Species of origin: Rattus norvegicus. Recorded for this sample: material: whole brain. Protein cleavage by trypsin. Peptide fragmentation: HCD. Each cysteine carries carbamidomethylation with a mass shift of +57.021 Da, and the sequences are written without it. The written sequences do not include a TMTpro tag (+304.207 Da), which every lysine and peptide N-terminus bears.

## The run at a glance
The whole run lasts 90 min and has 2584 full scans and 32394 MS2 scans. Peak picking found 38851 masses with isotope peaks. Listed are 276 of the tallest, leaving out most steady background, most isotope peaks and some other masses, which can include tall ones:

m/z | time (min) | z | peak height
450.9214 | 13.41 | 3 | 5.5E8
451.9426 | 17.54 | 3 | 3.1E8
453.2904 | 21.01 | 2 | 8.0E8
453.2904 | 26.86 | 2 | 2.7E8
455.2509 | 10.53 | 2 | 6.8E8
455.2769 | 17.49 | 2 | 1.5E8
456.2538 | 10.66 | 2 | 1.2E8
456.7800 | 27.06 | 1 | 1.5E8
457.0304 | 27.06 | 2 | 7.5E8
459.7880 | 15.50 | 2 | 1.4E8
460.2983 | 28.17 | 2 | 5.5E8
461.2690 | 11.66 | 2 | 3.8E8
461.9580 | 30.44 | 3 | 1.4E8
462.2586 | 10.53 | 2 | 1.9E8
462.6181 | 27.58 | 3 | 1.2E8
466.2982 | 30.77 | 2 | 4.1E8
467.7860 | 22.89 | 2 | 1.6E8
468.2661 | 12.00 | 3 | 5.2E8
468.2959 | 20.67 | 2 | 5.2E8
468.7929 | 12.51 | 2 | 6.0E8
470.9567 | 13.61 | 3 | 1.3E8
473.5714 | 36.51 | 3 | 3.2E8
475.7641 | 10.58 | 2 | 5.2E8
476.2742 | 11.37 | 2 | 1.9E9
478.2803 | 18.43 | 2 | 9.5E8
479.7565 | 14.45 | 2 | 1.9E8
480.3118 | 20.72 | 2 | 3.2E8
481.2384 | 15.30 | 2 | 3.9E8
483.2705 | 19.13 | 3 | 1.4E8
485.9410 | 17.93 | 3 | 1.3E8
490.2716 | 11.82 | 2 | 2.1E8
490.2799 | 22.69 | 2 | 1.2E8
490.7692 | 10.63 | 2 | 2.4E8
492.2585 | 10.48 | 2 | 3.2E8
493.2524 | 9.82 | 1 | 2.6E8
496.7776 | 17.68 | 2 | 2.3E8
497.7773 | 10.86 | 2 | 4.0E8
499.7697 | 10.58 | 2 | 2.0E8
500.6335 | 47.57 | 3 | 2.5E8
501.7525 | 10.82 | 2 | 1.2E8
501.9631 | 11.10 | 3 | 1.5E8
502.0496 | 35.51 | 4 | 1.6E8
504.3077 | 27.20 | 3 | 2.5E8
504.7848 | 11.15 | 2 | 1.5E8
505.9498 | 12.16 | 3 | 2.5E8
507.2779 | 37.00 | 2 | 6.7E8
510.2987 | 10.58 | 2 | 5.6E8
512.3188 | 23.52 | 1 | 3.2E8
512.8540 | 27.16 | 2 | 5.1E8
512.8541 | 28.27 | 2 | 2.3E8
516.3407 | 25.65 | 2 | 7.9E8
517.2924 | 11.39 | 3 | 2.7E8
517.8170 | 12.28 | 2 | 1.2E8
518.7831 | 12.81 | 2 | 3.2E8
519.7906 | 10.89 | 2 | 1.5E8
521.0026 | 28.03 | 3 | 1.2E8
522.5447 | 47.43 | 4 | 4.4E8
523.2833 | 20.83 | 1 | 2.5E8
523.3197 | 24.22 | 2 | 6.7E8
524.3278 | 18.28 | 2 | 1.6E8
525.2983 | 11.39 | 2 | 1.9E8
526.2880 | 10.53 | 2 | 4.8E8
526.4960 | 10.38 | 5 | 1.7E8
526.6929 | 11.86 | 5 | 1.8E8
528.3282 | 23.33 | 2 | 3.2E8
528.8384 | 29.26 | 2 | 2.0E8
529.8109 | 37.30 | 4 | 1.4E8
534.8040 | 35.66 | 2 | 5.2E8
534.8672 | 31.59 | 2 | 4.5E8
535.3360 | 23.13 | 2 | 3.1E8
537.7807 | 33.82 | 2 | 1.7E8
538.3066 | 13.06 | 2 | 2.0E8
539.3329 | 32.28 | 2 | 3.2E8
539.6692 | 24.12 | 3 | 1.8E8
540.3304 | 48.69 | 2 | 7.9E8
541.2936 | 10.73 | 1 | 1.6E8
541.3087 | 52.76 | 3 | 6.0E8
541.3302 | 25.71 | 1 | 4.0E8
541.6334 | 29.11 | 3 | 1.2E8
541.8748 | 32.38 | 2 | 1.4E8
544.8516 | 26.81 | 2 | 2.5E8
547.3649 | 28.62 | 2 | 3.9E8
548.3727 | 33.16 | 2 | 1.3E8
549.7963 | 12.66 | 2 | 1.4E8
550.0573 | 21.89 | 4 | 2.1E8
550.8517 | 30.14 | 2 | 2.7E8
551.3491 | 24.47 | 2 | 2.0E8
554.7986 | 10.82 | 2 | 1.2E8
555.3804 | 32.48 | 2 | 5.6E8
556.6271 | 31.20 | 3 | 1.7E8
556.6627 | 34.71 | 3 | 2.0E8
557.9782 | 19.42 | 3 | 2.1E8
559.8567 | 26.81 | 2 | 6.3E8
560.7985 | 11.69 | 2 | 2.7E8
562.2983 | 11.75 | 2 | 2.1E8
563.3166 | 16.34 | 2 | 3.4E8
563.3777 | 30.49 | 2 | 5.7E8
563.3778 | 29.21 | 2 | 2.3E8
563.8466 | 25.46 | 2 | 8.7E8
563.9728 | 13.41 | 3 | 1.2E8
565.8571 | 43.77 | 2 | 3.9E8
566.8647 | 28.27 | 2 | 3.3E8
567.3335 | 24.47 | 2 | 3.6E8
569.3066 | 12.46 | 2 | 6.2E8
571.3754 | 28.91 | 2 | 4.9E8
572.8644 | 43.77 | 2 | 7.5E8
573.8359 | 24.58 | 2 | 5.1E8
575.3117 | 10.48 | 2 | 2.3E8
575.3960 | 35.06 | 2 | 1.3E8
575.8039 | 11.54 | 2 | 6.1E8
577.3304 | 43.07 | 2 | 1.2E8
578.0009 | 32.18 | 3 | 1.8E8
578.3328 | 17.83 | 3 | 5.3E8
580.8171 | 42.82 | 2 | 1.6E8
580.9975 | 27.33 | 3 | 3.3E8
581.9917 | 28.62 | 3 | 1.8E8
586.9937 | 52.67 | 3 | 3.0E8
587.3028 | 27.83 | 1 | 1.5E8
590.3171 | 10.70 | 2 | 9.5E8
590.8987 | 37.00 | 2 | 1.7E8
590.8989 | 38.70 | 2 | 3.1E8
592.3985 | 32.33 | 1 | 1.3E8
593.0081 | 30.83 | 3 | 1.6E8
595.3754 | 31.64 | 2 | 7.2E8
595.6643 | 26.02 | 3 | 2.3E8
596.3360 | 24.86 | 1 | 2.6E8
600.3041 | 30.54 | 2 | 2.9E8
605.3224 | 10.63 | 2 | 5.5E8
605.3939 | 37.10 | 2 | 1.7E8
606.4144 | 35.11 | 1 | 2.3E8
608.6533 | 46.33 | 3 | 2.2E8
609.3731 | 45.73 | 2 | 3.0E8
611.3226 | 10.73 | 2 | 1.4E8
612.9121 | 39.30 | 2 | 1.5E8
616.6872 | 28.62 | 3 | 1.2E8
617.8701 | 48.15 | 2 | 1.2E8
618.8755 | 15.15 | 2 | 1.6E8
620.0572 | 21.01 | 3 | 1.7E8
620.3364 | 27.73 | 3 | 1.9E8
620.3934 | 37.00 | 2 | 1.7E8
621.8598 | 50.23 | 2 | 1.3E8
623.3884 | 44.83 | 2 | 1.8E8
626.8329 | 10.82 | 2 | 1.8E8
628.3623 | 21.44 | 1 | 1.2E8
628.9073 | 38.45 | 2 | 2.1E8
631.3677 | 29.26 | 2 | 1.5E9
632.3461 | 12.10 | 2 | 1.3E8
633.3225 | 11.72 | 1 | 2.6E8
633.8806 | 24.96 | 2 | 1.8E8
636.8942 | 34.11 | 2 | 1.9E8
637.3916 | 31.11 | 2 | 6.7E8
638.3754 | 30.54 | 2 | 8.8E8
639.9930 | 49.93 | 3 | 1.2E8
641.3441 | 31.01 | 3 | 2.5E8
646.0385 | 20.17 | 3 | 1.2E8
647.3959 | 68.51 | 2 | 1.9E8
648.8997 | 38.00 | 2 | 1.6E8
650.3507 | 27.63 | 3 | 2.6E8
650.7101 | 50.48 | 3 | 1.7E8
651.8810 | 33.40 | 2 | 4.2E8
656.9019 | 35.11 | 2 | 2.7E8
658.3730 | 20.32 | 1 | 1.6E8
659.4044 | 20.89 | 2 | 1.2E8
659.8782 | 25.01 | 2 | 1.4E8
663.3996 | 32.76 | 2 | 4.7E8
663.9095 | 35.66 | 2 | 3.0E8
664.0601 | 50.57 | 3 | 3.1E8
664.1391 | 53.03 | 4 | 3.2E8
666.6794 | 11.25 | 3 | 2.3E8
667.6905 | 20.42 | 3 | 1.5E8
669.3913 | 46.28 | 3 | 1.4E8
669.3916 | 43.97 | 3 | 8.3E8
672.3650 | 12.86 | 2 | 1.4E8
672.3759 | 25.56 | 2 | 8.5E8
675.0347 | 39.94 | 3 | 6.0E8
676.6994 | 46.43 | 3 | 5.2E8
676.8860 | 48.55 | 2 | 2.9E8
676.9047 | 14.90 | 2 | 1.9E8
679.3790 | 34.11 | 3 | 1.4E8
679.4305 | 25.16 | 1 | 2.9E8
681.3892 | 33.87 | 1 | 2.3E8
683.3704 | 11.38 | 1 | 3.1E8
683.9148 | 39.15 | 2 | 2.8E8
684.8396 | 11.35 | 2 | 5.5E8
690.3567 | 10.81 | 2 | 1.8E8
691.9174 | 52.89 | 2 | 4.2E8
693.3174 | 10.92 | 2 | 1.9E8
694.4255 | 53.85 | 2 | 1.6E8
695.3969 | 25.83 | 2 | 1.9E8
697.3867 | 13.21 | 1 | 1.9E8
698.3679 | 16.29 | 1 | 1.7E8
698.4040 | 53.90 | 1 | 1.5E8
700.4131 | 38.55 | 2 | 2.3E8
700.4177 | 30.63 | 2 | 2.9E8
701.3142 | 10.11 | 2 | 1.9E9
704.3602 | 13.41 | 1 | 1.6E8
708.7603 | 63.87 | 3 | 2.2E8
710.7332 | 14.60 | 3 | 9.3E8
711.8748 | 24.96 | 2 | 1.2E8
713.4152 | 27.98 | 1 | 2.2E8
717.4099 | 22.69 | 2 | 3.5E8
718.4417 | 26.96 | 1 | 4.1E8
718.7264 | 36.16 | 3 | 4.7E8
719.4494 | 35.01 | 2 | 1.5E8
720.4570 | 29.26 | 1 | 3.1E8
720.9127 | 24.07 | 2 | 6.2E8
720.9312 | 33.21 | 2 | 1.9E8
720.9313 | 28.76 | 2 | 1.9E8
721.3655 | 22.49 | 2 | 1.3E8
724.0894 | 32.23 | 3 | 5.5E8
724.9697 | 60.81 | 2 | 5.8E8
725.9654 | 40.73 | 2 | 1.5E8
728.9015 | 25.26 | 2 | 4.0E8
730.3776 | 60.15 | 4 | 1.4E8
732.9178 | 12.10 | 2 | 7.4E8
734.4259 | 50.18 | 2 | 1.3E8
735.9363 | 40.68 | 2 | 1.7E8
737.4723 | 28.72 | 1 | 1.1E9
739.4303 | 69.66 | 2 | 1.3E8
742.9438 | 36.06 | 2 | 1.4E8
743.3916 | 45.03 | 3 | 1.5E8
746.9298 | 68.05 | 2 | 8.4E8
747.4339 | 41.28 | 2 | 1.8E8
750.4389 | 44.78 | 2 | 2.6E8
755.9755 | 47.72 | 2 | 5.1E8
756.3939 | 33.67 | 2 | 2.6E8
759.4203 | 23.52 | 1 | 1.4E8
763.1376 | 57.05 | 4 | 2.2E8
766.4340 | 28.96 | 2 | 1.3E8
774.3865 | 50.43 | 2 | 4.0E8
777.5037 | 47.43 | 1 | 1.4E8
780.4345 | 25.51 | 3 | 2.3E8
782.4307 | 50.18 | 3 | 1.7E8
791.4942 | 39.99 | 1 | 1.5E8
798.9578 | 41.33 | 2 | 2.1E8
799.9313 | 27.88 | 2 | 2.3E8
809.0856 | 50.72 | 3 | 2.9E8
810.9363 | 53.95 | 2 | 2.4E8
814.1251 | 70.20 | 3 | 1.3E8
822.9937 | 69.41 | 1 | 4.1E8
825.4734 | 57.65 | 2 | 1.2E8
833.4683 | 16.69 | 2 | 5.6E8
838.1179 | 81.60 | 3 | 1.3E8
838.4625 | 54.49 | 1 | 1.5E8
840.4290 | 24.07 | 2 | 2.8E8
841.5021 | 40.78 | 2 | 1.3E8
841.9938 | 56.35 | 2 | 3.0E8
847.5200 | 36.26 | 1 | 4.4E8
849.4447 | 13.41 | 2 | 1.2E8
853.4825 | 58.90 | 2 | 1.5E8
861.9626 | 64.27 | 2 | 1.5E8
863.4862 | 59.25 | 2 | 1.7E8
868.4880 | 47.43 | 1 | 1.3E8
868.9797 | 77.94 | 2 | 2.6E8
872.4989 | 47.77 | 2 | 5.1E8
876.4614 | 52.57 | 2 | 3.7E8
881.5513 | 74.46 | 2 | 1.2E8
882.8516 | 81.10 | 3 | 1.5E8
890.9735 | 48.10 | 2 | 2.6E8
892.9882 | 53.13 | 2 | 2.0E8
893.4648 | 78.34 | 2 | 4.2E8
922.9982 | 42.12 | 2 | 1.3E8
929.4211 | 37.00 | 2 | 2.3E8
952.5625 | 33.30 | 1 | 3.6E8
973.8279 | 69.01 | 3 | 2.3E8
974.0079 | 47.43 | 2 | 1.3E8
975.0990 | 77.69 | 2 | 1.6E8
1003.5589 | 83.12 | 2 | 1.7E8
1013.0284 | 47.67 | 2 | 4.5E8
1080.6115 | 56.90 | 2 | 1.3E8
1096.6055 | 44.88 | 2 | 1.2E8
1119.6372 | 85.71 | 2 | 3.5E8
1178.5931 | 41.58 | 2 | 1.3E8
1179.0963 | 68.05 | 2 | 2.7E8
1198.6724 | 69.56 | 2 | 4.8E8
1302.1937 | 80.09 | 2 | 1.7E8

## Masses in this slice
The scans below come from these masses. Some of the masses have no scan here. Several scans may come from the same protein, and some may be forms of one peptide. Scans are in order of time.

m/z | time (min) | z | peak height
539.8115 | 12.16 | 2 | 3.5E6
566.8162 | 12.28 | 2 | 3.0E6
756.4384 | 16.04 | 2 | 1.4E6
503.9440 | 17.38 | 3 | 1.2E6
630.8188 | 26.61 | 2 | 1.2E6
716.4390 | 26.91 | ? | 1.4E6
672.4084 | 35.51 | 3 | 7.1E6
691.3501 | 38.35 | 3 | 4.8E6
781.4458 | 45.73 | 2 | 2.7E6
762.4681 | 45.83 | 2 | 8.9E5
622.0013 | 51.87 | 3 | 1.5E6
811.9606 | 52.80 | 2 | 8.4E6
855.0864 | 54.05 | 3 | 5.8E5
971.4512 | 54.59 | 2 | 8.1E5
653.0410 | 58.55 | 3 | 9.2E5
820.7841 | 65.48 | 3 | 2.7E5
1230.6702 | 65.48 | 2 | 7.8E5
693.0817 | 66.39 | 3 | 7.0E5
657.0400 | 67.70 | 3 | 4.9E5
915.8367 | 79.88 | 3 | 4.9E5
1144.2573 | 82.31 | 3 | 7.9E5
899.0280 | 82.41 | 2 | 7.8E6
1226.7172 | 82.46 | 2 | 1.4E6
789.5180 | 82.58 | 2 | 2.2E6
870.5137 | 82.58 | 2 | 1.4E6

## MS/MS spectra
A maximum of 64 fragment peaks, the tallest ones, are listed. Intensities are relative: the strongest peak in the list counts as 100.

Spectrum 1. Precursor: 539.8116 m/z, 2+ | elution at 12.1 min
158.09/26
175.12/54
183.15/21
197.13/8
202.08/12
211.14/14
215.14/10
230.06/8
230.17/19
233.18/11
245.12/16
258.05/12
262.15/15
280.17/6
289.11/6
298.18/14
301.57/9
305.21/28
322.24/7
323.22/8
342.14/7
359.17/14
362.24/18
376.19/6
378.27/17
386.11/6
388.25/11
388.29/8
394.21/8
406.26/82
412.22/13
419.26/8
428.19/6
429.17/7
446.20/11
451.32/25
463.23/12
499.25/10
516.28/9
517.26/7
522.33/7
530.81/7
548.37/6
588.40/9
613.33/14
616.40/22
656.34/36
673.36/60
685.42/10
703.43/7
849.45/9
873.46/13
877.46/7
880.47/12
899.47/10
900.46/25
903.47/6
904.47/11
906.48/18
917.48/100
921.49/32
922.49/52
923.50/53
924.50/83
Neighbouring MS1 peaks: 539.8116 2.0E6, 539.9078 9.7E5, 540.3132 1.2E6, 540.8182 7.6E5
Sequence: TPLSNSR
P(correct): 98%
Not ruled out: nothing close
Source protein: A-type voltage-gated potassium channel KCND2 (Kcnd2, Q63881)
Peak assignments:
175.12: y1
262.15: y2
376.19: y3
463.23: y4
673.36: y6
406.26: b1
616.40: b3
703.43: b4
158.09: y1-NH3
245.12: y2-NH3
359.17: y3-NH3
446.20: y4-NH3
656.34: y6-NH3
685.42: b4-H2O
378.27: a1
588.40: a3
530.81: precursor-H2O++
280.17: int. PLS-H2O
289.11: int. SNS
298.18: int. PLS
412.22: int. PLSN
499.25: int. PLSNS
305.21: whole tag

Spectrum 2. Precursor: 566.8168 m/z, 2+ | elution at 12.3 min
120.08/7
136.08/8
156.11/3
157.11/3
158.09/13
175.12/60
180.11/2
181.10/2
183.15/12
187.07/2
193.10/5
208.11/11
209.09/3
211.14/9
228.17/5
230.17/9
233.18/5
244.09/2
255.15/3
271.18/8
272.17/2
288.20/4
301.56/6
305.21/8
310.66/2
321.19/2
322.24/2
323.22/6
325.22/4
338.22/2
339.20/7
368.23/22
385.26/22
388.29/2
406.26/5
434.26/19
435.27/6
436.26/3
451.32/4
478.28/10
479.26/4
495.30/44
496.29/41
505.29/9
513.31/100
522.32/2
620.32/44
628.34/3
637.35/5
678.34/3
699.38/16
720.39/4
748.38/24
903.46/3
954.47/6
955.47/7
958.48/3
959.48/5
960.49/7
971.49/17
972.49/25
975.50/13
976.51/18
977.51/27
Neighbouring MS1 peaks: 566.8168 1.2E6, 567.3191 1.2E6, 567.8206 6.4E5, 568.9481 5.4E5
Sequence: EADQPLR
P(correct): 99%
Not ruled out: nothing close
Source protein: DDB1 and CUL4 associated factor 1 (Dcaf1, A0ABK0LL35)
Peak assignments:
175.12: y1
288.20: y2
385.26: y3
513.31: y4
628.34: y5
699.38: y6
434.26: b1
505.29: b2
620.32: b3
748.38: b4
157.11: y1-H2O
158.09: y1-NH3
271.18: y2-NH3
368.23: y3-NH3
495.30: y4-H2O
496.29: y4-NH3
406.26: a1
720.39: a4
183.15: int. PL-CO
187.07: int. AD
211.14: int. PL
244.09: int. DQ
339.20: int. QPL
305.21: whole tag

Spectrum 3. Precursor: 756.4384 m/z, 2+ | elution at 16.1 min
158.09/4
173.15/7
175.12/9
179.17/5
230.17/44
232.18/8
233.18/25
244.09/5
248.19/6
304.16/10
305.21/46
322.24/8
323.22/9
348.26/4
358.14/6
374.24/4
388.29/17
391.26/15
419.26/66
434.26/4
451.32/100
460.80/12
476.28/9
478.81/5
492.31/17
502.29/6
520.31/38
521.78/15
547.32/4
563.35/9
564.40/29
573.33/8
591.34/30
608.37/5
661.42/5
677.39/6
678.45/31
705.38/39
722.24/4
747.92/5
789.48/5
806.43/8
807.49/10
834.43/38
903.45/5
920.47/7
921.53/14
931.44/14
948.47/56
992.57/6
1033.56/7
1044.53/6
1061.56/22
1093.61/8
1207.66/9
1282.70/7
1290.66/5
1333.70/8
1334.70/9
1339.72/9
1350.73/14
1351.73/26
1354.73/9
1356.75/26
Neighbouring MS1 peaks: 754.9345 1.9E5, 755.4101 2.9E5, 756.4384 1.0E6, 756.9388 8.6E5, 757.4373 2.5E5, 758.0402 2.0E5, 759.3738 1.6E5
Sequence: NTANENIK
P(correct): 99%
Not ruled out: nothing close
Source protein: Rho GTPase-activating protein 20 (Arhgap20, Q6REY9)
Peak assignments:
451.32: y1
564.40: y2
678.45: y3
807.49: y4
921.53: y5
992.57: y6
1093.61: y7
547.32: y7++
419.26: b1
520.31: b2
591.34: b3
705.38: b4
834.43: b5
948.47: b6
1061.56: b7
661.42: y3-NH3
789.48: y4-H2O
502.29: b2-H2O
573.33: b3-H2O
931.44: b6-NH3
1044.53: b7-NH3
391.26: a1
492.31: a2
563.35: a3
677.39: a4
806.43: a5
920.47: a6
1033.56: a7
747.92: precursor-NH3++
244.09: int. NE
358.14: int. NEN
305.21: whole tag

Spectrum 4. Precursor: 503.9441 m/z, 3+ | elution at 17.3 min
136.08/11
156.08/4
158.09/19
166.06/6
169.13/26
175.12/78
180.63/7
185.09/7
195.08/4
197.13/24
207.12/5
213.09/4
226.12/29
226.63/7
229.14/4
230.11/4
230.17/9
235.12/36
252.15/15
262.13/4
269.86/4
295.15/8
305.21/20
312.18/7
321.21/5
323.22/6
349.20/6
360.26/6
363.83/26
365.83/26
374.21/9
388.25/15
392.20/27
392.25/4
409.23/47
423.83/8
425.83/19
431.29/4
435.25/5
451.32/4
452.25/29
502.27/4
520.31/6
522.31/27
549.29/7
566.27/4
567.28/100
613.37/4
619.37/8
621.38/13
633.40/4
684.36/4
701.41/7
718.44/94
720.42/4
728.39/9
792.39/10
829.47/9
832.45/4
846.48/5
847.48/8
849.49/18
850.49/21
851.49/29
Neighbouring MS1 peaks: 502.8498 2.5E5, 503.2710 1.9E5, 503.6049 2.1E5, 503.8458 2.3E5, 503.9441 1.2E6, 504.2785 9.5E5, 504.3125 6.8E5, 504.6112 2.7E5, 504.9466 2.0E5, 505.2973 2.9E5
Sequence: M(ox)DPQPVLPHR
P(correct): 99%
Not ruled out: nothing close
Source protein: Roundabout guidance receptor 2 (Robo2, A0ABK0LCL0)
Peak assignments:
175.12: y1
312.18: y2
409.23: y3
522.31: y4
621.38: y5
718.44: y6
452.25: b1
567.28: b2
792.39: b4
158.09: y1-NH3
295.15: y2-NH3
392.20: y3-NH3
701.41: y6-NH3
829.47: y7-NH3
728.39: b4-CH4SO
169.13: int. PV-CO
185.09: int. DP-CO
197.13: int. PV
207.12: int. PH-CO
213.09: int. DP
226.12: int. PQ
235.12: int. PH
305.21: whole tag

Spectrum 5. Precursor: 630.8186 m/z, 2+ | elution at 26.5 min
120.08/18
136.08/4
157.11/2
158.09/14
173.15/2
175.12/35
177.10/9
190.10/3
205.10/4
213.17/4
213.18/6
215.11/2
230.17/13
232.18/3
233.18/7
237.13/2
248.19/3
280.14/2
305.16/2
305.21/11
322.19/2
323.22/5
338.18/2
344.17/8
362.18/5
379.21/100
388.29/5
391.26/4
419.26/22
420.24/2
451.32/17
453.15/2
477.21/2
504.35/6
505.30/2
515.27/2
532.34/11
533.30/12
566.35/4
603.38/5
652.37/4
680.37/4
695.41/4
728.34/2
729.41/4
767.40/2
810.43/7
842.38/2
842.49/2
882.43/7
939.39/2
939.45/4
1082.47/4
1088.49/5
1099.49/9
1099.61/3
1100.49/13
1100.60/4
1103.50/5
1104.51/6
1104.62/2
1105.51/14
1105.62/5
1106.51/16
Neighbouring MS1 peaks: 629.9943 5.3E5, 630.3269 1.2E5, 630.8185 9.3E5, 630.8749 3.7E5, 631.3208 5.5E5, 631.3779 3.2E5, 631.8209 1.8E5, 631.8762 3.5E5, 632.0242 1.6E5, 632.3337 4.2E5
Sequence: NNFSDGFR
P(correct): 99%
Not ruled out: nothing close
Source protein: Phosphatidylinositol-3-phosphatase SAC1 (Sacm1l, Q9ES21)
Peak assignments:
175.12: y1
322.19: y2
379.21: y3
728.34: y6
842.38: y7
419.26: b1
533.30: b2
680.37: b3
767.40: b4
882.43: b5
939.45: b6
157.11: y1-H2O
158.09: y1-NH3
305.16: y2-NH3
362.18: y3-NH3
477.21: y4-NH3
391.26: a1
505.30: a2
652.37: a3
177.10: int. GF-CO
205.10: int. GF
120.08: imm. F
305.21: whole tag

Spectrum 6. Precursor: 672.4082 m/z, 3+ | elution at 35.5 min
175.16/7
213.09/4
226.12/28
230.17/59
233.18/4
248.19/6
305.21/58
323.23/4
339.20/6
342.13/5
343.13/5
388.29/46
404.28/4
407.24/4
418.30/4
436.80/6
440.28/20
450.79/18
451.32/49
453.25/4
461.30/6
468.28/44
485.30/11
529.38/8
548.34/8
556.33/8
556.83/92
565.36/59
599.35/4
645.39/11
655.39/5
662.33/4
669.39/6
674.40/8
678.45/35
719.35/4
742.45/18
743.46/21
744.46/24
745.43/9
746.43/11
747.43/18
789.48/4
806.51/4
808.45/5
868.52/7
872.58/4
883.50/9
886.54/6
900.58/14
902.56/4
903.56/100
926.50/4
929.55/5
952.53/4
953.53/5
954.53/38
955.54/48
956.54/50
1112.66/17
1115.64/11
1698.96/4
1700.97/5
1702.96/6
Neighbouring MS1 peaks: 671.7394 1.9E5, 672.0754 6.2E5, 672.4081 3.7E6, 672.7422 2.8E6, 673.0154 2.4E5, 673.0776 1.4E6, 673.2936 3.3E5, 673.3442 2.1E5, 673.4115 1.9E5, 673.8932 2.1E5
Sequence: YKPDPQINK
P(correct): 99%
Not ruled out: nothing close
Source protein: Phosphatidylinositol-3-phosphatase SAC1 (Sacm1l, Q9ES21)
Peak assignments:
451.32: y1
565.36: y2
678.45: y3
806.51: y4
903.56: y5
1115.64: y7
468.28: b1
900.58: b2
450.79: b2++
1112.66: b4
556.83: b4++
669.39: b6++
548.34: y2-NH3
789.48: y4-NH3
886.54: y5-NH3
440.28: a1
872.58: a2
213.09: int. PD
226.12: int. PQ
339.20: int. PQI
453.25: int. PQIN
645.39: int. KPD
305.21: whole tag

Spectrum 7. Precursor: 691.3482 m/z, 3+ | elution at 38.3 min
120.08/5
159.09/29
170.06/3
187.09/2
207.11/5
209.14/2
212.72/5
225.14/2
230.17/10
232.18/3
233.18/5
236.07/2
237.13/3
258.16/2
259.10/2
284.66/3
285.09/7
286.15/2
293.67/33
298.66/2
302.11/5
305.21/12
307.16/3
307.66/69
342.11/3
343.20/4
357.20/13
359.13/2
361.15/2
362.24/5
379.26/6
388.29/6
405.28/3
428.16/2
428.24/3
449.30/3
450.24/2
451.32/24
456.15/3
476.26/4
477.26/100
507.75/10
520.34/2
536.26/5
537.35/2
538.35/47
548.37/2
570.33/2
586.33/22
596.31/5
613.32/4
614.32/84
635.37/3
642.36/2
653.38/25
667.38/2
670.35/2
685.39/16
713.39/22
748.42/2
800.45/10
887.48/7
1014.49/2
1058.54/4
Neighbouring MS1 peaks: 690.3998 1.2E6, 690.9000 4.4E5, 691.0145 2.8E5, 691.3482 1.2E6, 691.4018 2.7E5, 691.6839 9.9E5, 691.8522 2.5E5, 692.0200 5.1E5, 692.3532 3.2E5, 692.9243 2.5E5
Sequence: GDHVWDGNSFDSK
P(correct): 99%
Not ruled out: nothing close
Source protein: Peptidylglycine alpha-amidating monooxygenase (Pam, P14925)
Peak assignments:
451.32: y1
538.35: y2
653.38: y3
800.45: y4
887.48: y5
1058.54: y7
362.24: b1
477.26: b2
614.32: b3
307.66: b3++
713.39: b4
357.20: b4++
450.24: b5++
1014.49: b6
507.75: b6++
536.26: b7++
520.34: y2-H2O
635.37: y3-H2O
596.31: b3-H2O
298.66: b3-H2O++
586.33: a3
685.39: a4
209.14: int. HV-CO
237.13: int. HV
258.16: int. VW-CO
259.10: int. GNS
286.15: int. VW
302.11: int. WD
359.13: int. WDG
120.08: imm. F
159.09: imm. W
305.21: whole tag

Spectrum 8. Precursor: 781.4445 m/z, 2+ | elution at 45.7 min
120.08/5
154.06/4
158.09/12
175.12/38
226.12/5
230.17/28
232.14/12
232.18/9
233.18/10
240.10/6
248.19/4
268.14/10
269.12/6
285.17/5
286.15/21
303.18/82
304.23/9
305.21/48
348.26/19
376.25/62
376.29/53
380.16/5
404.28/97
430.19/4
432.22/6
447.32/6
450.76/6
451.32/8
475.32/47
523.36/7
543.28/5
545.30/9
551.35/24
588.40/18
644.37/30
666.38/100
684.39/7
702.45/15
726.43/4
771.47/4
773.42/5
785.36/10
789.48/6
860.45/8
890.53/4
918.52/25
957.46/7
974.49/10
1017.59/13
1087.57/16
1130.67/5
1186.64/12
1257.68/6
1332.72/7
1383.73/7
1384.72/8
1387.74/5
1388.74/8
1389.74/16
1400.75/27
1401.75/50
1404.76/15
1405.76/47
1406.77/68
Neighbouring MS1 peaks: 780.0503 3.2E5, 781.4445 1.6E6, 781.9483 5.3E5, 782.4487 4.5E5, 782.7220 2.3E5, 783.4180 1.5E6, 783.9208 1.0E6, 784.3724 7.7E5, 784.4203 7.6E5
Sequence: AVLNSEVLEQR
P(correct): 99%
Not ruled out: nothing close
Source protein: Shootin-1 (Shtn1, A0MZ67)
Peak assignments:
175.12: y1
303.18: y2
432.22: y3
545.30: y4
644.37: y5
773.42: y6
860.45: y7
974.49: y8
1087.57: y9
1186.64: y10
376.25: b1
475.32: b2
588.40: b3
702.45: b4
789.48: b5
918.52: b6
1017.59: b7
1130.67: b8
158.09: y1-NH3
285.17: y2-H2O
286.15: y2-NH3
957.46: y8-NH3
771.47: b5-H2O
348.26: a1
447.32: a2
890.53: a6
430.19: int. NSEV
305.21: whole tag

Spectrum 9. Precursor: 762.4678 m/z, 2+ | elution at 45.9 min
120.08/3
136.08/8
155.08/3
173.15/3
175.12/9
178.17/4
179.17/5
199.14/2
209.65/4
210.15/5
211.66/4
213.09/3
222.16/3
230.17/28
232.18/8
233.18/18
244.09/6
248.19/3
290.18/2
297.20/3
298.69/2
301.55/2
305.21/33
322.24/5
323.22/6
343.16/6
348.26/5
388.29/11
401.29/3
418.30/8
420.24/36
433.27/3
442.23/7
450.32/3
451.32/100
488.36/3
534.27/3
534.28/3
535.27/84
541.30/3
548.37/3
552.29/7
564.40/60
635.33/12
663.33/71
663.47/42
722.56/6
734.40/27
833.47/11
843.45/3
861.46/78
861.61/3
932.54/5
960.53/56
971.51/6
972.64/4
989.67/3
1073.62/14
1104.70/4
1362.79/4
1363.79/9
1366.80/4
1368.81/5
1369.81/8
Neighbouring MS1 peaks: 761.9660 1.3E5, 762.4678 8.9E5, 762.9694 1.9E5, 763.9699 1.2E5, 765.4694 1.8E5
Sequence: DDQVVVIK
P(correct): 95%
Not ruled out: nothing close
Source protein: Aprataxin (Aptx, Q8K4H4)
Peak assignments:
451.32: y1
564.40: y2
663.47: y3
861.61: y5
989.67: y6
1104.70: y7
420.24: b1
535.27: b2
663.33: b3
861.46: b5
960.53: b6
1073.62: b7
972.64: y6-NH3
843.45: b5-H2O
635.33: a3
833.47: a5
932.54: a6
199.14: int. VV
244.09: int. DQ
343.16: int. DQV
442.23: int. DQVV
305.21: whole tag

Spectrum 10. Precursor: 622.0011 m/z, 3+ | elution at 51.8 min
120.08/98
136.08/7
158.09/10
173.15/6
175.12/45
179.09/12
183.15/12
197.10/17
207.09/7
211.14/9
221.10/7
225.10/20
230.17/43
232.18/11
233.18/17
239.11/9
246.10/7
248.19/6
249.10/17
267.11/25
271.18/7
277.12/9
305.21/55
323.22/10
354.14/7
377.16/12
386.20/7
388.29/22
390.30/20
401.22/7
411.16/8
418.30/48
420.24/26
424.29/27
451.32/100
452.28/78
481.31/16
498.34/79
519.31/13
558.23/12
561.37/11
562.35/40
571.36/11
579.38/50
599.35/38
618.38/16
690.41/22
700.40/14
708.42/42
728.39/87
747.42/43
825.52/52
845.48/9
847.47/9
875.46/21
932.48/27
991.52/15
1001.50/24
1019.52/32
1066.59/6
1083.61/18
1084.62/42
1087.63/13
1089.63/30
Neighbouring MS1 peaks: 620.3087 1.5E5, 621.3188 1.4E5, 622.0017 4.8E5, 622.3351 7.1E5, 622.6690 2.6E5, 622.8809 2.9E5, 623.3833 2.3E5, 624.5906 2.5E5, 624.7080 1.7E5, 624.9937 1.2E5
Sequence: FFEFGSHEQK
P(correct): 99%
Not ruled out: nothing close
Source protein: Pumilio homolog 1 (Pum1, A6ISP6)
Peak assignments:
451.32: y1
579.38: y2
708.42: y3
845.48: y4
452.28: b1
599.35: b2
728.39: b3
875.46: b4
932.48: b5
1019.52: b6
561.37: y2-H2O
562.35: y2-NH3
690.41: y3-H2O
1001.50: b6-H2O
424.29: a1
571.36: a2
700.40: a3
847.47: a4
991.52: a6
197.10: int. SH-CO
207.09: int. SH-H2O
225.10: int. SH
239.11: int. HE-CO
249.10: int. HE-H2O
267.11: int. HE
277.12: int. FE
354.14: int. SHE
411.16: int. GSHE
120.08: imm. F
305.21: whole tag

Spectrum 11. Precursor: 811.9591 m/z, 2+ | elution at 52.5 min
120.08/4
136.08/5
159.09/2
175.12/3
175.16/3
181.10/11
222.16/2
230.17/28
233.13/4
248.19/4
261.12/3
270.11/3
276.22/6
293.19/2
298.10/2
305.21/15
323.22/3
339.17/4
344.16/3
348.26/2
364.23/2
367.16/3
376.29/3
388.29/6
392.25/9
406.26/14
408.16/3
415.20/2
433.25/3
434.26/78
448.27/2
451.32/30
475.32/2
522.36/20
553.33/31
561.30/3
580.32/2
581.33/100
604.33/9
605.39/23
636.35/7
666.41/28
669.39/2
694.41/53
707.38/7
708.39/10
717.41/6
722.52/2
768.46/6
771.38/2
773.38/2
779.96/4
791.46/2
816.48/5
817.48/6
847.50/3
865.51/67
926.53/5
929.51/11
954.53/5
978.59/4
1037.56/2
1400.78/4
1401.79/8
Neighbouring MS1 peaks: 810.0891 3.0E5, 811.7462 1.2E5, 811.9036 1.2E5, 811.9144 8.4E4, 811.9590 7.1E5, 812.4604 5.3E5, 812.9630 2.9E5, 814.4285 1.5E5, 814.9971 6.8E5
Sequence: EFIPYM(ox)AK
P(correct): 99%
Not ruled out: nothing close
Source protein: UDP-glucose:glycoprotein glucosyltransferase 1 (Uggt1, Q9JLA3)
Peak assignments:
451.32: y1
522.36: y2
669.39: y3
929.51: y5
434.26: b1
581.33: b2
694.41: b3
791.46: b4
954.53: b5
605.39: y3-CH4SO
768.46: y4-CH4SO
865.51: y5-CH4SO
978.59: y6-CH4SO
1037.56: b6-CH4SO
406.26: a1
553.33: a2
666.41: a3
926.53: a5
779.96: precursor-CH4SO++
233.13: int. PY-CO
261.12: int. PY
408.16: int. PYM(ox)
120.08: imm. F
136.08: imm. Y
305.21: whole tag

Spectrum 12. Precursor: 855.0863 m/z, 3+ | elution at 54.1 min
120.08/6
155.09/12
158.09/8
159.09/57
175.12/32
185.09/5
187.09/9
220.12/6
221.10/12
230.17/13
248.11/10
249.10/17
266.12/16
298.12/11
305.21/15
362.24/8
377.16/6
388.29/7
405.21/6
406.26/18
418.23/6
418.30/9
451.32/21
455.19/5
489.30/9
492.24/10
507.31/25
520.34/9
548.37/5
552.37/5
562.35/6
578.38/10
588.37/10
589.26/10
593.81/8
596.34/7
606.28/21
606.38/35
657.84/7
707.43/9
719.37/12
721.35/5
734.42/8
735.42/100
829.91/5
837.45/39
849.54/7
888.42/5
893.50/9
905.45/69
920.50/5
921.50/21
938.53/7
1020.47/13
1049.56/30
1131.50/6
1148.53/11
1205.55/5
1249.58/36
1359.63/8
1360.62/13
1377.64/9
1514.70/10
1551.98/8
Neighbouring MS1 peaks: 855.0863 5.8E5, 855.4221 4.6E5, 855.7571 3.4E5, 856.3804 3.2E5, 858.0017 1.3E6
Sequence: TTVEWQHQTQDWINSTER
P(correct): 99%
Not ruled out: nothing close
Source protein: Roundabout guidance receptor 2 (Robo2, A0ABK0LCL0)
Peak assignments:
175.12: y1
405.21: y3
492.24: y4
606.28: y5
719.37: y6
905.45: y7
1020.47: y8
1148.53: y9
1249.58: y10
1377.64: y11
1514.70: y12
406.26: b1
507.31: b2
606.38: b3
735.42: b4
921.50: b5
1049.56: b6
593.81: b7++
657.84: b8++
829.91: b11++
158.09: y1-NH3
589.26: y5-NH3
888.42: y7-NH3
1131.50: y9-NH3
1359.63: y11-H2O
1360.62: y11-NH3
489.30: b2-H2O
588.37: b3-H2O
578.38: a3
707.43: a4
893.50: a5
266.12: int. QH
159.09: imm. W
305.21: whole tag

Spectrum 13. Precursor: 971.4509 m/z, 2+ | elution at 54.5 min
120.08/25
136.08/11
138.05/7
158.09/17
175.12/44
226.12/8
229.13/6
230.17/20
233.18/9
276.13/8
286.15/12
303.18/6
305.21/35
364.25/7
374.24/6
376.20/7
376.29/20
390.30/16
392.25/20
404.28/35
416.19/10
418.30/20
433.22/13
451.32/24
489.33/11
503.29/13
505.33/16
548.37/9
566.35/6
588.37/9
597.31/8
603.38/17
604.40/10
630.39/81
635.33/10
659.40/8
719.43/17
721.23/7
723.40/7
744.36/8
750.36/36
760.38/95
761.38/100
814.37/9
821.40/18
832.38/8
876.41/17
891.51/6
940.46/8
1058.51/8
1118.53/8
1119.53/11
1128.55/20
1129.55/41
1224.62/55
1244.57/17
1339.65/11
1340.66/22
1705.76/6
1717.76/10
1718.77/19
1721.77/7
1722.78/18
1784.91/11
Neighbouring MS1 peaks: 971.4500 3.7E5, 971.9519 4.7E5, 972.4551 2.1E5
Sequence: SQDDAM(ox)VDYFFQR
P(correct): 99%
Not ruled out: nothing close
Source protein: Pumilio homolog 1 (Pum1, A6ISP6)
Peak assignments:
175.12: y1
303.18: y2
597.31: y4
760.38: y5
392.25: b1
635.33: b3
750.36: b4
821.40: b5
158.09: y1-NH3
286.15: y2-NH3
433.22: y3-NH3
1128.55: y9-CH4SO
1118.53: b8-CH4SO
364.25: a1
120.08: imm. F
136.08: imm. Y
305.21: whole tag
1119.53: b8-CH4SO iso1

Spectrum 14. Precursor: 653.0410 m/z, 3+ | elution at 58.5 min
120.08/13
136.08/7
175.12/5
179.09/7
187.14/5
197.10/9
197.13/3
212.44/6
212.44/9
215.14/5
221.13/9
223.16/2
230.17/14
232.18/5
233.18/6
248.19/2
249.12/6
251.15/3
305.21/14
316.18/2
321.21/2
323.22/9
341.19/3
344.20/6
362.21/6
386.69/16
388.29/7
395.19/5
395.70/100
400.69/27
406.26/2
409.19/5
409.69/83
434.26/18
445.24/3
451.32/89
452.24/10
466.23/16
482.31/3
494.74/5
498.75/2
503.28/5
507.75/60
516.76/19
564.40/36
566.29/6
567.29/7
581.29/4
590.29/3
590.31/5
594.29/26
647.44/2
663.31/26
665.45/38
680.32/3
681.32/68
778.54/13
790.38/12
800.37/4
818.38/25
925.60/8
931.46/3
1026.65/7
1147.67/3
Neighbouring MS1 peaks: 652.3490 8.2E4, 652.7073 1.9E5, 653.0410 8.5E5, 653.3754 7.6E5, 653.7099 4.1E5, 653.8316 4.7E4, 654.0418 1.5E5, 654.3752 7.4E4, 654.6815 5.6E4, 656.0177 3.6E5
Sequence: ECSHITFLTIK
P(correct): 99%
Not ruled out: nothing close
Source protein: Carboxypeptidase (Ctsa, A6JXC2)
Peak assignments:
451.32: y1
564.40: y2
665.45: y3
778.54: y4
925.60: y5
1026.65: y6
434.26: b1
594.29: b2
681.32: b3
818.38: b4
409.69: b4++
931.46: b5
466.23: b5++
516.76: b6++
590.29: b7++
647.44: y3-H2O
663.31: b3-H2O
800.37: b4-H2O
400.69: b4-H2O++
507.75: b6-H2O++
581.29: b7-H2O++
406.26: a1
566.29: a2
790.38: a4
187.14: int. IT-CO
197.13: int. IT-H2O
215.14: int. IT
221.13: int. TF-CO
223.16: int. HI-CO
249.12: int. TF
251.15: int. HI
344.20: int. ITF-H2O
362.21: int. ITF
120.08: imm. F
305.21: whole tag

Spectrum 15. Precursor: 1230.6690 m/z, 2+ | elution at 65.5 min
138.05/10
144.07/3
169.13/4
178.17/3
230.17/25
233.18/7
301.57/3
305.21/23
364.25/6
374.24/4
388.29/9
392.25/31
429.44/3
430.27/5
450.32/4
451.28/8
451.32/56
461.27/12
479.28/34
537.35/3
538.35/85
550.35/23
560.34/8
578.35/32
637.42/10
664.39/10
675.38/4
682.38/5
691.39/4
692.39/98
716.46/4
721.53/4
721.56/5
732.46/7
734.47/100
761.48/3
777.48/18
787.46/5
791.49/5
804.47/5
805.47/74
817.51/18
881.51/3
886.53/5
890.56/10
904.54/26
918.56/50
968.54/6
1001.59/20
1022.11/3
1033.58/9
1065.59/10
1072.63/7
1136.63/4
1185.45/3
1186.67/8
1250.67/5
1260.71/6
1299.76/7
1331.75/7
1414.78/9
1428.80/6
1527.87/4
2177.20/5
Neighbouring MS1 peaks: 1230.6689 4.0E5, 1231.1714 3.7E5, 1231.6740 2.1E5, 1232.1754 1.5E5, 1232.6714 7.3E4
Sequence: SSVNLLM(ox)ANLESM(ox)PVSK
P(correct): 99%
Not ruled out: nothing close
Source protein: Calcium-dependent secretion activator 1 (Cadps, Q62717)
Peak assignments:
451.32: y1
538.35: y2
637.42: y3
734.47: y4
881.51: y5
968.54: y6
392.25: b1
479.28: b2
578.35: b3
692.39: b4
805.47: b5
918.56: b6
1065.59: b7
1136.63: b8
1250.67: b9
716.46: y4-H2O
817.51: y5-CH4SO
904.54: y6-CH4SO
1033.58: y7-CH4SO
1260.71: y9-CH4SO
1331.75: y10-CH4SO
461.27: b2-H2O
560.34: b3-H2O
787.46: b5-H2O
1001.59: b7-CH4SO
1072.63: b8-CH4SO
1186.67: b9-CH4SO
1299.76: b10-CH4SO
1428.80: b11-CH4SO
364.25: a1
451.28: a2
550.35: a3
664.39: a4
777.48: a5
890.56: a6
305.21: whole tag

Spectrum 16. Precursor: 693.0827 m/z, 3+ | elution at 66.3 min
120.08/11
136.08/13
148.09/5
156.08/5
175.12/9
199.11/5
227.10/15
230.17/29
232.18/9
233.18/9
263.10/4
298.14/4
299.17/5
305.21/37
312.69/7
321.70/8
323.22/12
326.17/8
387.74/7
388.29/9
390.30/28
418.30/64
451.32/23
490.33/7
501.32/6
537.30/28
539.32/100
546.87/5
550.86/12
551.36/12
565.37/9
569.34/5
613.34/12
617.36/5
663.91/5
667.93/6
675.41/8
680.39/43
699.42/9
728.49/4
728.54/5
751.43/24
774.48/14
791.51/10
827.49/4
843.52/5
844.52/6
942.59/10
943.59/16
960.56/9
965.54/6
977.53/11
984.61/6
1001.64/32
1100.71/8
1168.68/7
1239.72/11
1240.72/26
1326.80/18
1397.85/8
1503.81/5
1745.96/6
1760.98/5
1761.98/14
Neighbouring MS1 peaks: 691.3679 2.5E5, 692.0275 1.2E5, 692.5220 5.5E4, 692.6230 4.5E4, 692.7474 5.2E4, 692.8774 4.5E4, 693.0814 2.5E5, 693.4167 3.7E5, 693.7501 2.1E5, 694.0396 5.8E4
Sequence: LFDAPEVPLPSRK
P(correct): 99%
Not ruled out: nothing close
Source protein: Serine/threonine-protein kinase mTOR (Mtor, P42346)
Peak assignments:
451.32: y1
791.51: y4
1001.64: y6
501.32: y6++
1100.71: y7
550.86: y7++
1326.80: y9
663.91: y9++
1397.85: y10
699.42: y10++
418.30: b1
565.37: b2
680.39: b3
751.43: b4
977.53: b6
774.48: y4-NH3
387.74: y4-NH3++
984.61: y6-NH3
390.30: a1
199.11: int. PE-CO
227.10: int. PE
263.10: int. FD
298.14: int. APE
326.17: int. PEV
120.08: imm. F
305.21: whole tag
551.36: y7++ iso1

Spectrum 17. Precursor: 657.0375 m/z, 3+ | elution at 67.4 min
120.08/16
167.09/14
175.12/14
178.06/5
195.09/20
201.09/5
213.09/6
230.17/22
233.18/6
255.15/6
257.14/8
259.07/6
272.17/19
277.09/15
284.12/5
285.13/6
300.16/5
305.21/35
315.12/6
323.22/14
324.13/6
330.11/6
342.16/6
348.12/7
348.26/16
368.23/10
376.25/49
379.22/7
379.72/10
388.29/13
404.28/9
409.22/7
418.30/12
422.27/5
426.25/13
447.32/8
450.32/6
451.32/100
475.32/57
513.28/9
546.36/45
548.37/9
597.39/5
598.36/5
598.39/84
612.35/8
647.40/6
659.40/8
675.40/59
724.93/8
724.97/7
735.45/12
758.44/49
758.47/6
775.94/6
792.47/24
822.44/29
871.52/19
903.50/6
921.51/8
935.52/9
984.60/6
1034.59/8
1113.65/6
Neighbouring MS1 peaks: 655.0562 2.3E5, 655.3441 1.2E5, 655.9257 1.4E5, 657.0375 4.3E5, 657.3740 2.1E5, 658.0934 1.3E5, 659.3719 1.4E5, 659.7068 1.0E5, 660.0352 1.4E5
Sequence: AVAEM(ox)ILEGHFK
P(correct): 99%
Not ruled out: nothing close
Source protein: FAD-dependent oxidoreductase domain-containing protein 1 (Foxred1, A6JYJ8)
Peak assignments:
451.32: y1
598.39: y2
735.45: y3
368.23: y3++
792.47: y4
921.51: y5
1034.59: y6
376.25: b1
475.32: b2
546.36: b3
675.40: b4
822.44: b5
935.52: b6
903.50: y5-H2O
758.44: b5-CH4SO
871.52: b6-CH4SO
984.60: b7-CH4SO
1113.65: b8-CH4SO
348.26: a1
447.32: a2
647.40: a4
167.09: int. GH-CO
195.09: int. GH
201.09: int. AE
257.14: int. HF-CO
259.07: int. EM(ox)-H2O
277.09: int. EM(ox)
285.13: int. HF
300.16: int. VAE
324.13: int. EGH
330.11: int. AEM(ox)-H2O
342.16: int. GHF
348.12: int. AEM(ox)
120.08: imm. F
305.21: whole tag

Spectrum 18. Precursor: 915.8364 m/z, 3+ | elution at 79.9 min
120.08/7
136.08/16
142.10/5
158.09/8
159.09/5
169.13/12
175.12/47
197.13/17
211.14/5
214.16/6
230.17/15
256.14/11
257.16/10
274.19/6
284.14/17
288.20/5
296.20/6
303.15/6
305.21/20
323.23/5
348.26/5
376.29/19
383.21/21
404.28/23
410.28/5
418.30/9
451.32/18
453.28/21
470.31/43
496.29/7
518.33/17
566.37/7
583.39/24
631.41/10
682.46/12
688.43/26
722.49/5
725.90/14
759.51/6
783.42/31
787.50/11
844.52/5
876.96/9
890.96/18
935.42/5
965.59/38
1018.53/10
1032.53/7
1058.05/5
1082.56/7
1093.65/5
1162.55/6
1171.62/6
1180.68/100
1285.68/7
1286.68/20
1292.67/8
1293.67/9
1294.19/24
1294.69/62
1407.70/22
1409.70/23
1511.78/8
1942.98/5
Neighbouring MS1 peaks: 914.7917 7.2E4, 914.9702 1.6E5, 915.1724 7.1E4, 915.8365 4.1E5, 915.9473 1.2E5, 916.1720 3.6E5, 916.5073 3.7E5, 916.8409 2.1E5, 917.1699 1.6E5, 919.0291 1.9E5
Sequence: VNLGVGAYRTDDSQPWVLPVVR
P(correct): 99%
Not ruled out: nothing close
Source protein: Aspartate aminotransferase, cytoplasmic (Got1, P13221)
Peak assignments:
175.12: y1
274.19: y2
470.31: y4
583.39: y5
682.46: y6
965.59: y8
1093.65: y9
1180.68: y10
1511.78: y13
1058.05: y19++
1171.62: y21++
404.28: b1
518.33: b2
631.41: b3
688.43: b4
787.50: b5
844.52: b6
725.90: b11++
783.42: b12++
890.96: b14++
1032.53: b16++
158.09: y1-NH3
257.16: y2-NH3
453.28: y4-NH3
566.37: y5-NH3
376.29: a1
759.51: a5
169.13: int. PV-CO
197.13: int. PV
211.14: int. LP
256.14: int. PW-CO
284.14: int. PW
296.20: int. PVV
383.21: int. PWV
496.29: int. PWVL
136.08: imm. Y
159.09: imm. W
305.21: whole tag

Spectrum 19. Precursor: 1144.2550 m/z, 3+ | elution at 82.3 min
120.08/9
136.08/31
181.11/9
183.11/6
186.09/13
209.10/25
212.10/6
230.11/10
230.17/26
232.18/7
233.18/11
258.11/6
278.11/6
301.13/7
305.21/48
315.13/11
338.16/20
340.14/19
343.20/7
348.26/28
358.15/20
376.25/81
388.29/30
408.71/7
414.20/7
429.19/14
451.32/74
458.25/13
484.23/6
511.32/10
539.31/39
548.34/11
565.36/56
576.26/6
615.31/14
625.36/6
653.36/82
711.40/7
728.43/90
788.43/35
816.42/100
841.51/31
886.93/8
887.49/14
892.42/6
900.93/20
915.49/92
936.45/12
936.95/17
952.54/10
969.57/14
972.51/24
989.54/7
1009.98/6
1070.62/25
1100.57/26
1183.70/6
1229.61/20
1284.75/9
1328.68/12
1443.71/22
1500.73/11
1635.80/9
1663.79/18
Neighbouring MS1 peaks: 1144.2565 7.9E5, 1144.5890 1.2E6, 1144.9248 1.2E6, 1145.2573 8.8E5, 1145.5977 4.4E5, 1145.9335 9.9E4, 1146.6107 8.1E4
Sequence: AYNYVGQEVDGYHAFQTLTQIYNK
P(correct): 99%
Not ruled out: nothing close
Source protein: UDP-glucose:glycoprotein glucosyltransferase 1 (Uggt1, Q9JLA3)
Peak assignments:
451.32: y1
565.36: y2
728.43: y3
841.51: y4
969.57: y5
1070.62: y6
1183.70: y7
1284.75: y8
376.25: b1
539.31: b2
653.36: b3
816.42: b4
915.49: b5
972.51: b6
1100.57: b7
1229.61: b8
1328.68: b9
1443.71: b10
1500.73: b11
1663.79: b12
900.93: b13++
936.45: b14++
1009.98: b15++
548.34: y2-NH3
711.40: y3-NH3
952.54: y5-NH3
892.42: b13-NH3++
348.26: a1
511.32: a2
625.36: a3
788.43: a4
887.49: a5
1635.80: a12
181.11: int. HA-CO
186.09: int. GQ
209.10: int. HA
212.10: int. QT-H2O
230.11: int. QT
258.11: int. QE
278.11: int. YN
301.13: int. YH
315.13: int. GQE
343.20: int. QTL
358.15: int. GYH
414.20: int. VGQE
429.19: int. GYHA
484.23: int. HAFQ
120.08: imm. F
136.08: imm. Y
305.21: whole tag
936.95: b14++ iso1

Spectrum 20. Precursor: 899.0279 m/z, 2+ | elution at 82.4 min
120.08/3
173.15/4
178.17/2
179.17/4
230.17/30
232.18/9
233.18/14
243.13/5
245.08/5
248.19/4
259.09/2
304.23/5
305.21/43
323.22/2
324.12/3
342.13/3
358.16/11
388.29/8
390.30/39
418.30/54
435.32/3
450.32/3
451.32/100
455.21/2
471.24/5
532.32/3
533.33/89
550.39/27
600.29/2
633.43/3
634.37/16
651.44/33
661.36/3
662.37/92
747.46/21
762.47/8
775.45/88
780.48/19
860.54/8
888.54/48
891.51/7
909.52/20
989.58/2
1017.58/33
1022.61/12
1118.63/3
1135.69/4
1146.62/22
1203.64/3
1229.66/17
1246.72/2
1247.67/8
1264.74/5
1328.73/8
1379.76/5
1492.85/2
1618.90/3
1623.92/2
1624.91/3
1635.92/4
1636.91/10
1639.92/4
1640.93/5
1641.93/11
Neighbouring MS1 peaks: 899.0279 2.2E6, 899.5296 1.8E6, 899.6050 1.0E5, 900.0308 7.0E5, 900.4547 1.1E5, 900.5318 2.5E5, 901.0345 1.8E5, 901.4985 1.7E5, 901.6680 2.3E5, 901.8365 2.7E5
Sequence: IDELIEETVK
P(correct): 99%
Not ruled out: nothing close
Source protein: Calcium-dependent secretion activator 1 (Cadps, Q62717)
Peak assignments:
451.32: y1
550.39: y2
651.44: y3
780.48: y4
909.52: y5
1022.61: y6
1135.69: y7
1264.74: y8
1379.76: y9
418.30: b1
533.33: b2
662.37: b3
775.45: b4
888.54: b5
1017.58: b6
1146.62: b7
1247.67: b8
633.43: y3-H2O
762.47: y4-H2O
891.51: y5-H2O
1246.72: y8-H2O
1229.66: b8-H2O
1328.73: b9-H2O
390.30: a1
634.37: a3
747.46: a4
860.54: a5
989.58: a6
1118.63: a7
243.13: int. EL
245.08: int. DE
259.09: int. EE
358.16: int. DEL
471.24: int. DELI
305.21: whole tag

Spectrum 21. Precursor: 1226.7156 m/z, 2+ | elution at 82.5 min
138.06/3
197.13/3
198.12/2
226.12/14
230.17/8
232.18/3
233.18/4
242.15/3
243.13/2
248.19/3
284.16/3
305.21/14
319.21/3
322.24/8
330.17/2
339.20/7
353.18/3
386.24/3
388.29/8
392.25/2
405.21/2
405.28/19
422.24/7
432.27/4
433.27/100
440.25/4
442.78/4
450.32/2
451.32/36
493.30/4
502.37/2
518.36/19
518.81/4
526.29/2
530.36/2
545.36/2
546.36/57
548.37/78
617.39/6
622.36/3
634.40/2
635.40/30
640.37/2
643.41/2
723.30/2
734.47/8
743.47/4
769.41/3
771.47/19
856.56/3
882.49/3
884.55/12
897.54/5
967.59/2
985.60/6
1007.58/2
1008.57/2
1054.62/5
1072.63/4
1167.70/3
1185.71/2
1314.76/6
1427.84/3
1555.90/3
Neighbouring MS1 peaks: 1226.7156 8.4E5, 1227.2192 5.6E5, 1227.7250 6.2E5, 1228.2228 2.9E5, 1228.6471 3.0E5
Sequence: QLPQLTSLELQYVSPK
P(correct): 99%
Not ruled out: nothing close
Source protein: Serine/threonine-protein kinase mTOR (Mtor, P42346)
Peak assignments:
451.32: y1
548.37: y2
635.40: y3
734.47: y4
897.54: y5
433.27: b1
546.36: b2
643.41: b3
771.47: b4
884.55: b5
985.60: b6
1072.63: b7
1185.71: b8
1314.76: b9
1427.84: b10
1555.90: b11
530.36: y2-H2O
617.39: y3-H2O
1007.58: y6-H2O
1008.57: y6-NH3
967.59: b6-H2O
1054.62: b7-H2O
1167.70: b8-H2O
405.28: a1
518.36: a2
743.47: a4
856.56: a5
198.12: int. PQ-CO
226.12: int. PQ
242.15: int. QL
243.13: int. LE
284.16: int. VSP
330.17: int. SLE
339.20: int. LPQ
405.21: int. LQY
440.25: int. PQLT
640.37: int. PQLTSL
305.21: whole tag

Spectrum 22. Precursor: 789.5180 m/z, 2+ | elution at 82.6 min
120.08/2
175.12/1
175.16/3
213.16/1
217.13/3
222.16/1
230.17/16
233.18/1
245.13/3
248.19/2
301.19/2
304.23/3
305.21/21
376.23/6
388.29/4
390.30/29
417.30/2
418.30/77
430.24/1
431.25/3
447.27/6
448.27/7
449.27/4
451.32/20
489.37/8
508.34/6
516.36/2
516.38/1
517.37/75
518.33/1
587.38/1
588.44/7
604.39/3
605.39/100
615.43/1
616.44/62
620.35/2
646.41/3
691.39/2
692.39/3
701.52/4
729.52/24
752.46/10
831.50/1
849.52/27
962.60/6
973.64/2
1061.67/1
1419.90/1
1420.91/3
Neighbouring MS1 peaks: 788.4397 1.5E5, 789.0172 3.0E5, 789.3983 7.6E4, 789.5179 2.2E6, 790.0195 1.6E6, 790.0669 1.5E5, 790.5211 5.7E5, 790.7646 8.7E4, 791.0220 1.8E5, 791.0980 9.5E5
Sequence: LVVLPFPGK
P(correct): 99%
Not ruled out: nothing close
Source protein: Fetuin-B (Fetub, Q9QX79)
Peak assignments:
451.32: y1
508.34: y2
605.39: y3
752.46: y4
849.52: y5
962.60: y6
1061.67: y7
418.30: b1
517.37: b2
616.44: b3
729.52: b4
973.64: b6
587.38: y3-H2O
390.30: a1
489.37: a2
588.44: a3
701.52: a4
213.16: int. VL
217.13: int. PF-CO
245.13: int. PF
120.08: imm. F
305.21: whole tag

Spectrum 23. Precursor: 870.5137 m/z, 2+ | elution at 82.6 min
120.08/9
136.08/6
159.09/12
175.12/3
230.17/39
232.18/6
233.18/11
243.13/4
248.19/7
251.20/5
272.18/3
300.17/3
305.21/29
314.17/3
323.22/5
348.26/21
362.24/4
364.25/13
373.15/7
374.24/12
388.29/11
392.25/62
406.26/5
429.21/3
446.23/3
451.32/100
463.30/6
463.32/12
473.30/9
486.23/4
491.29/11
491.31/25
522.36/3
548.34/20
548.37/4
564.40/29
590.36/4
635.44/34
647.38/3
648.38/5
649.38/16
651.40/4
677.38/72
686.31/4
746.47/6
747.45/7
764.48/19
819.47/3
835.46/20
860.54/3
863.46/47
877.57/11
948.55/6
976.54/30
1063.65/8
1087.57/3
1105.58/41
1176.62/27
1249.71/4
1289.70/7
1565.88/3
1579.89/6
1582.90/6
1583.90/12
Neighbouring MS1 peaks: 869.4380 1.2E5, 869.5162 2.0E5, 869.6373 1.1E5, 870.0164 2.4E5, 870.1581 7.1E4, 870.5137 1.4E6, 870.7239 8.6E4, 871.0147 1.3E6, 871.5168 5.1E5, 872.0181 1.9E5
Sequence: SVGEWLEAIK
P(correct): 99%
Not ruled out: nothing close
Source protein: receptor protein-tyrosine kinase (Epha5, F1M7W0)
Peak assignments:
451.32: y1
564.40: y2
635.44: y3
764.48: y4
877.57: y5
1063.65: y6
1249.71: y8
392.25: b1
491.31: b2
548.34: b3
677.38: b4
863.46: b5
976.54: b6
1105.58: b7
1176.62: b8
1289.70: b9
746.47: y4-H2O
747.45: y4-NH3
860.54: y5-NH3
473.30: b2-H2O
1087.57: b7-H2O
364.25: a1
463.32: a2
649.38: a4
835.46: a5
948.55: a6
243.13: int. LE
272.18: int. WL-CO
300.17: int. WL
314.17: int. LEA
373.15: int. GEW
429.21: int. EWL
486.23: int. GEWL
159.09: imm. W
305.21: whole tag

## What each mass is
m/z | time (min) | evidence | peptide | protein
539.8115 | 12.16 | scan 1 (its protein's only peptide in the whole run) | TPLSNSR | Kcnd2 (rests on one peptide)
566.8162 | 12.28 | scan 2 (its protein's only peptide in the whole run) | EADQPLR | Dcaf1 (rests on one peptide)
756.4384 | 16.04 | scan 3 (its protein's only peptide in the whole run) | NTANENIK | Arhgap20 (rests on one peptide)
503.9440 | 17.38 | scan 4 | M(ox)DPQPVLPHR | Robo2
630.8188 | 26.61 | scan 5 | NNFSDGFR | Sacm1l
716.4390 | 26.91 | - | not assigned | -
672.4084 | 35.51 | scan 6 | YKPDPQINK | Sacm1l
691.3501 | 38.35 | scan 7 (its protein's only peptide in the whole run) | GDHVWDGNSFDSK | Pam (rests on one peptide)
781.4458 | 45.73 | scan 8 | AVLNSEVLEQR | Shtn1
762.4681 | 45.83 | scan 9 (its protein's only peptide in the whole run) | DDQVVVIK | Aptx (rests on one peptide)
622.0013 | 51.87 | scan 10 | FFEFGSHEQK | Pum1
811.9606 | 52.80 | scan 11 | EFIPYM(ox)AK | Uggt1
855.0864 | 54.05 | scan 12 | TTVEWQHQTQDWINSTER | Robo2
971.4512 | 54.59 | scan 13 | SQDDAM(ox)VDYFFQR | Pum1
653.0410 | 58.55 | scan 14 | ECSHITFLTIK | Ctsa
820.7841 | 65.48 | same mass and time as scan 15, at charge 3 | SSVNLLM(ox)ANLESM(ox)PVSK | Cadps
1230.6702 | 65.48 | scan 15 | SSVNLLM(ox)ANLESM(ox)PVSK | Cadps
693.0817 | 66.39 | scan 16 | LFDAPEVPLPSRK | Mtor
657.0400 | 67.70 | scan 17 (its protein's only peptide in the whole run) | AVAEM(ox)ILEGHFK | Foxred1 (rests on one peptide)
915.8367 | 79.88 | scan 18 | VNLGVGAYRTDDSQPWVLPVVR | Got1
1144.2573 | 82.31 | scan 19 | AYNYVGQEVDGYHAFQTLTQIYNK | Uggt1
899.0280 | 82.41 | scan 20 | IDELIEETVK | Cadps
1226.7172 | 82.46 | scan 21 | QLPQLTSLELQYVSPK | Mtor
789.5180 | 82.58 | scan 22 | LVVLPFPGK | Fetub
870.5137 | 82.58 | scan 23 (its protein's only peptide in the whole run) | SVGEWLEAIK | Epha5 (rests on one peptide)

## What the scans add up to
- Scans 4 and 12: 2 peptides of Roundabout guidance receptor 2 (Robo2, A0ABK0LCL0). These scans cover residues 1383-1392 and 1457-1474 of its 1554 residues.
- Scans 5 and 6: 2 peptides of Phosphatidylinositol-3-phosphatase SAC1 (Sacm1l, Q9ES21). These scans cover residues 272-280 and 484-491 of its 587 residues.
- Scans 10 and 13: 2 peptides of Pumilio homolog 1 (Pum1, A6ISP6). These scans cover residues 75-87 and 906-915 of its 1189 residues.
- Scans 11 and 19: 2 peptides of UDP-glucose:glycoprotein glucosyltransferase 1 (Uggt1, Q9JLA3). These scans cover residues 554-577 and 1301-1308 of its 1551 residues.
- Scans 15 and 20: 2 peptides of Calcium-dependent secretion activator 1 (Cadps, Q62717). These scans cover residues 343-359 and 1102-1111 of its 1289 residues.
- Scans 16 and 21: 2 peptides of Serine/threonine-protein kinase mTOR (Mtor, P42346). These scans cover residues 1121-1133 and 2114-2129 of its 2549 residues.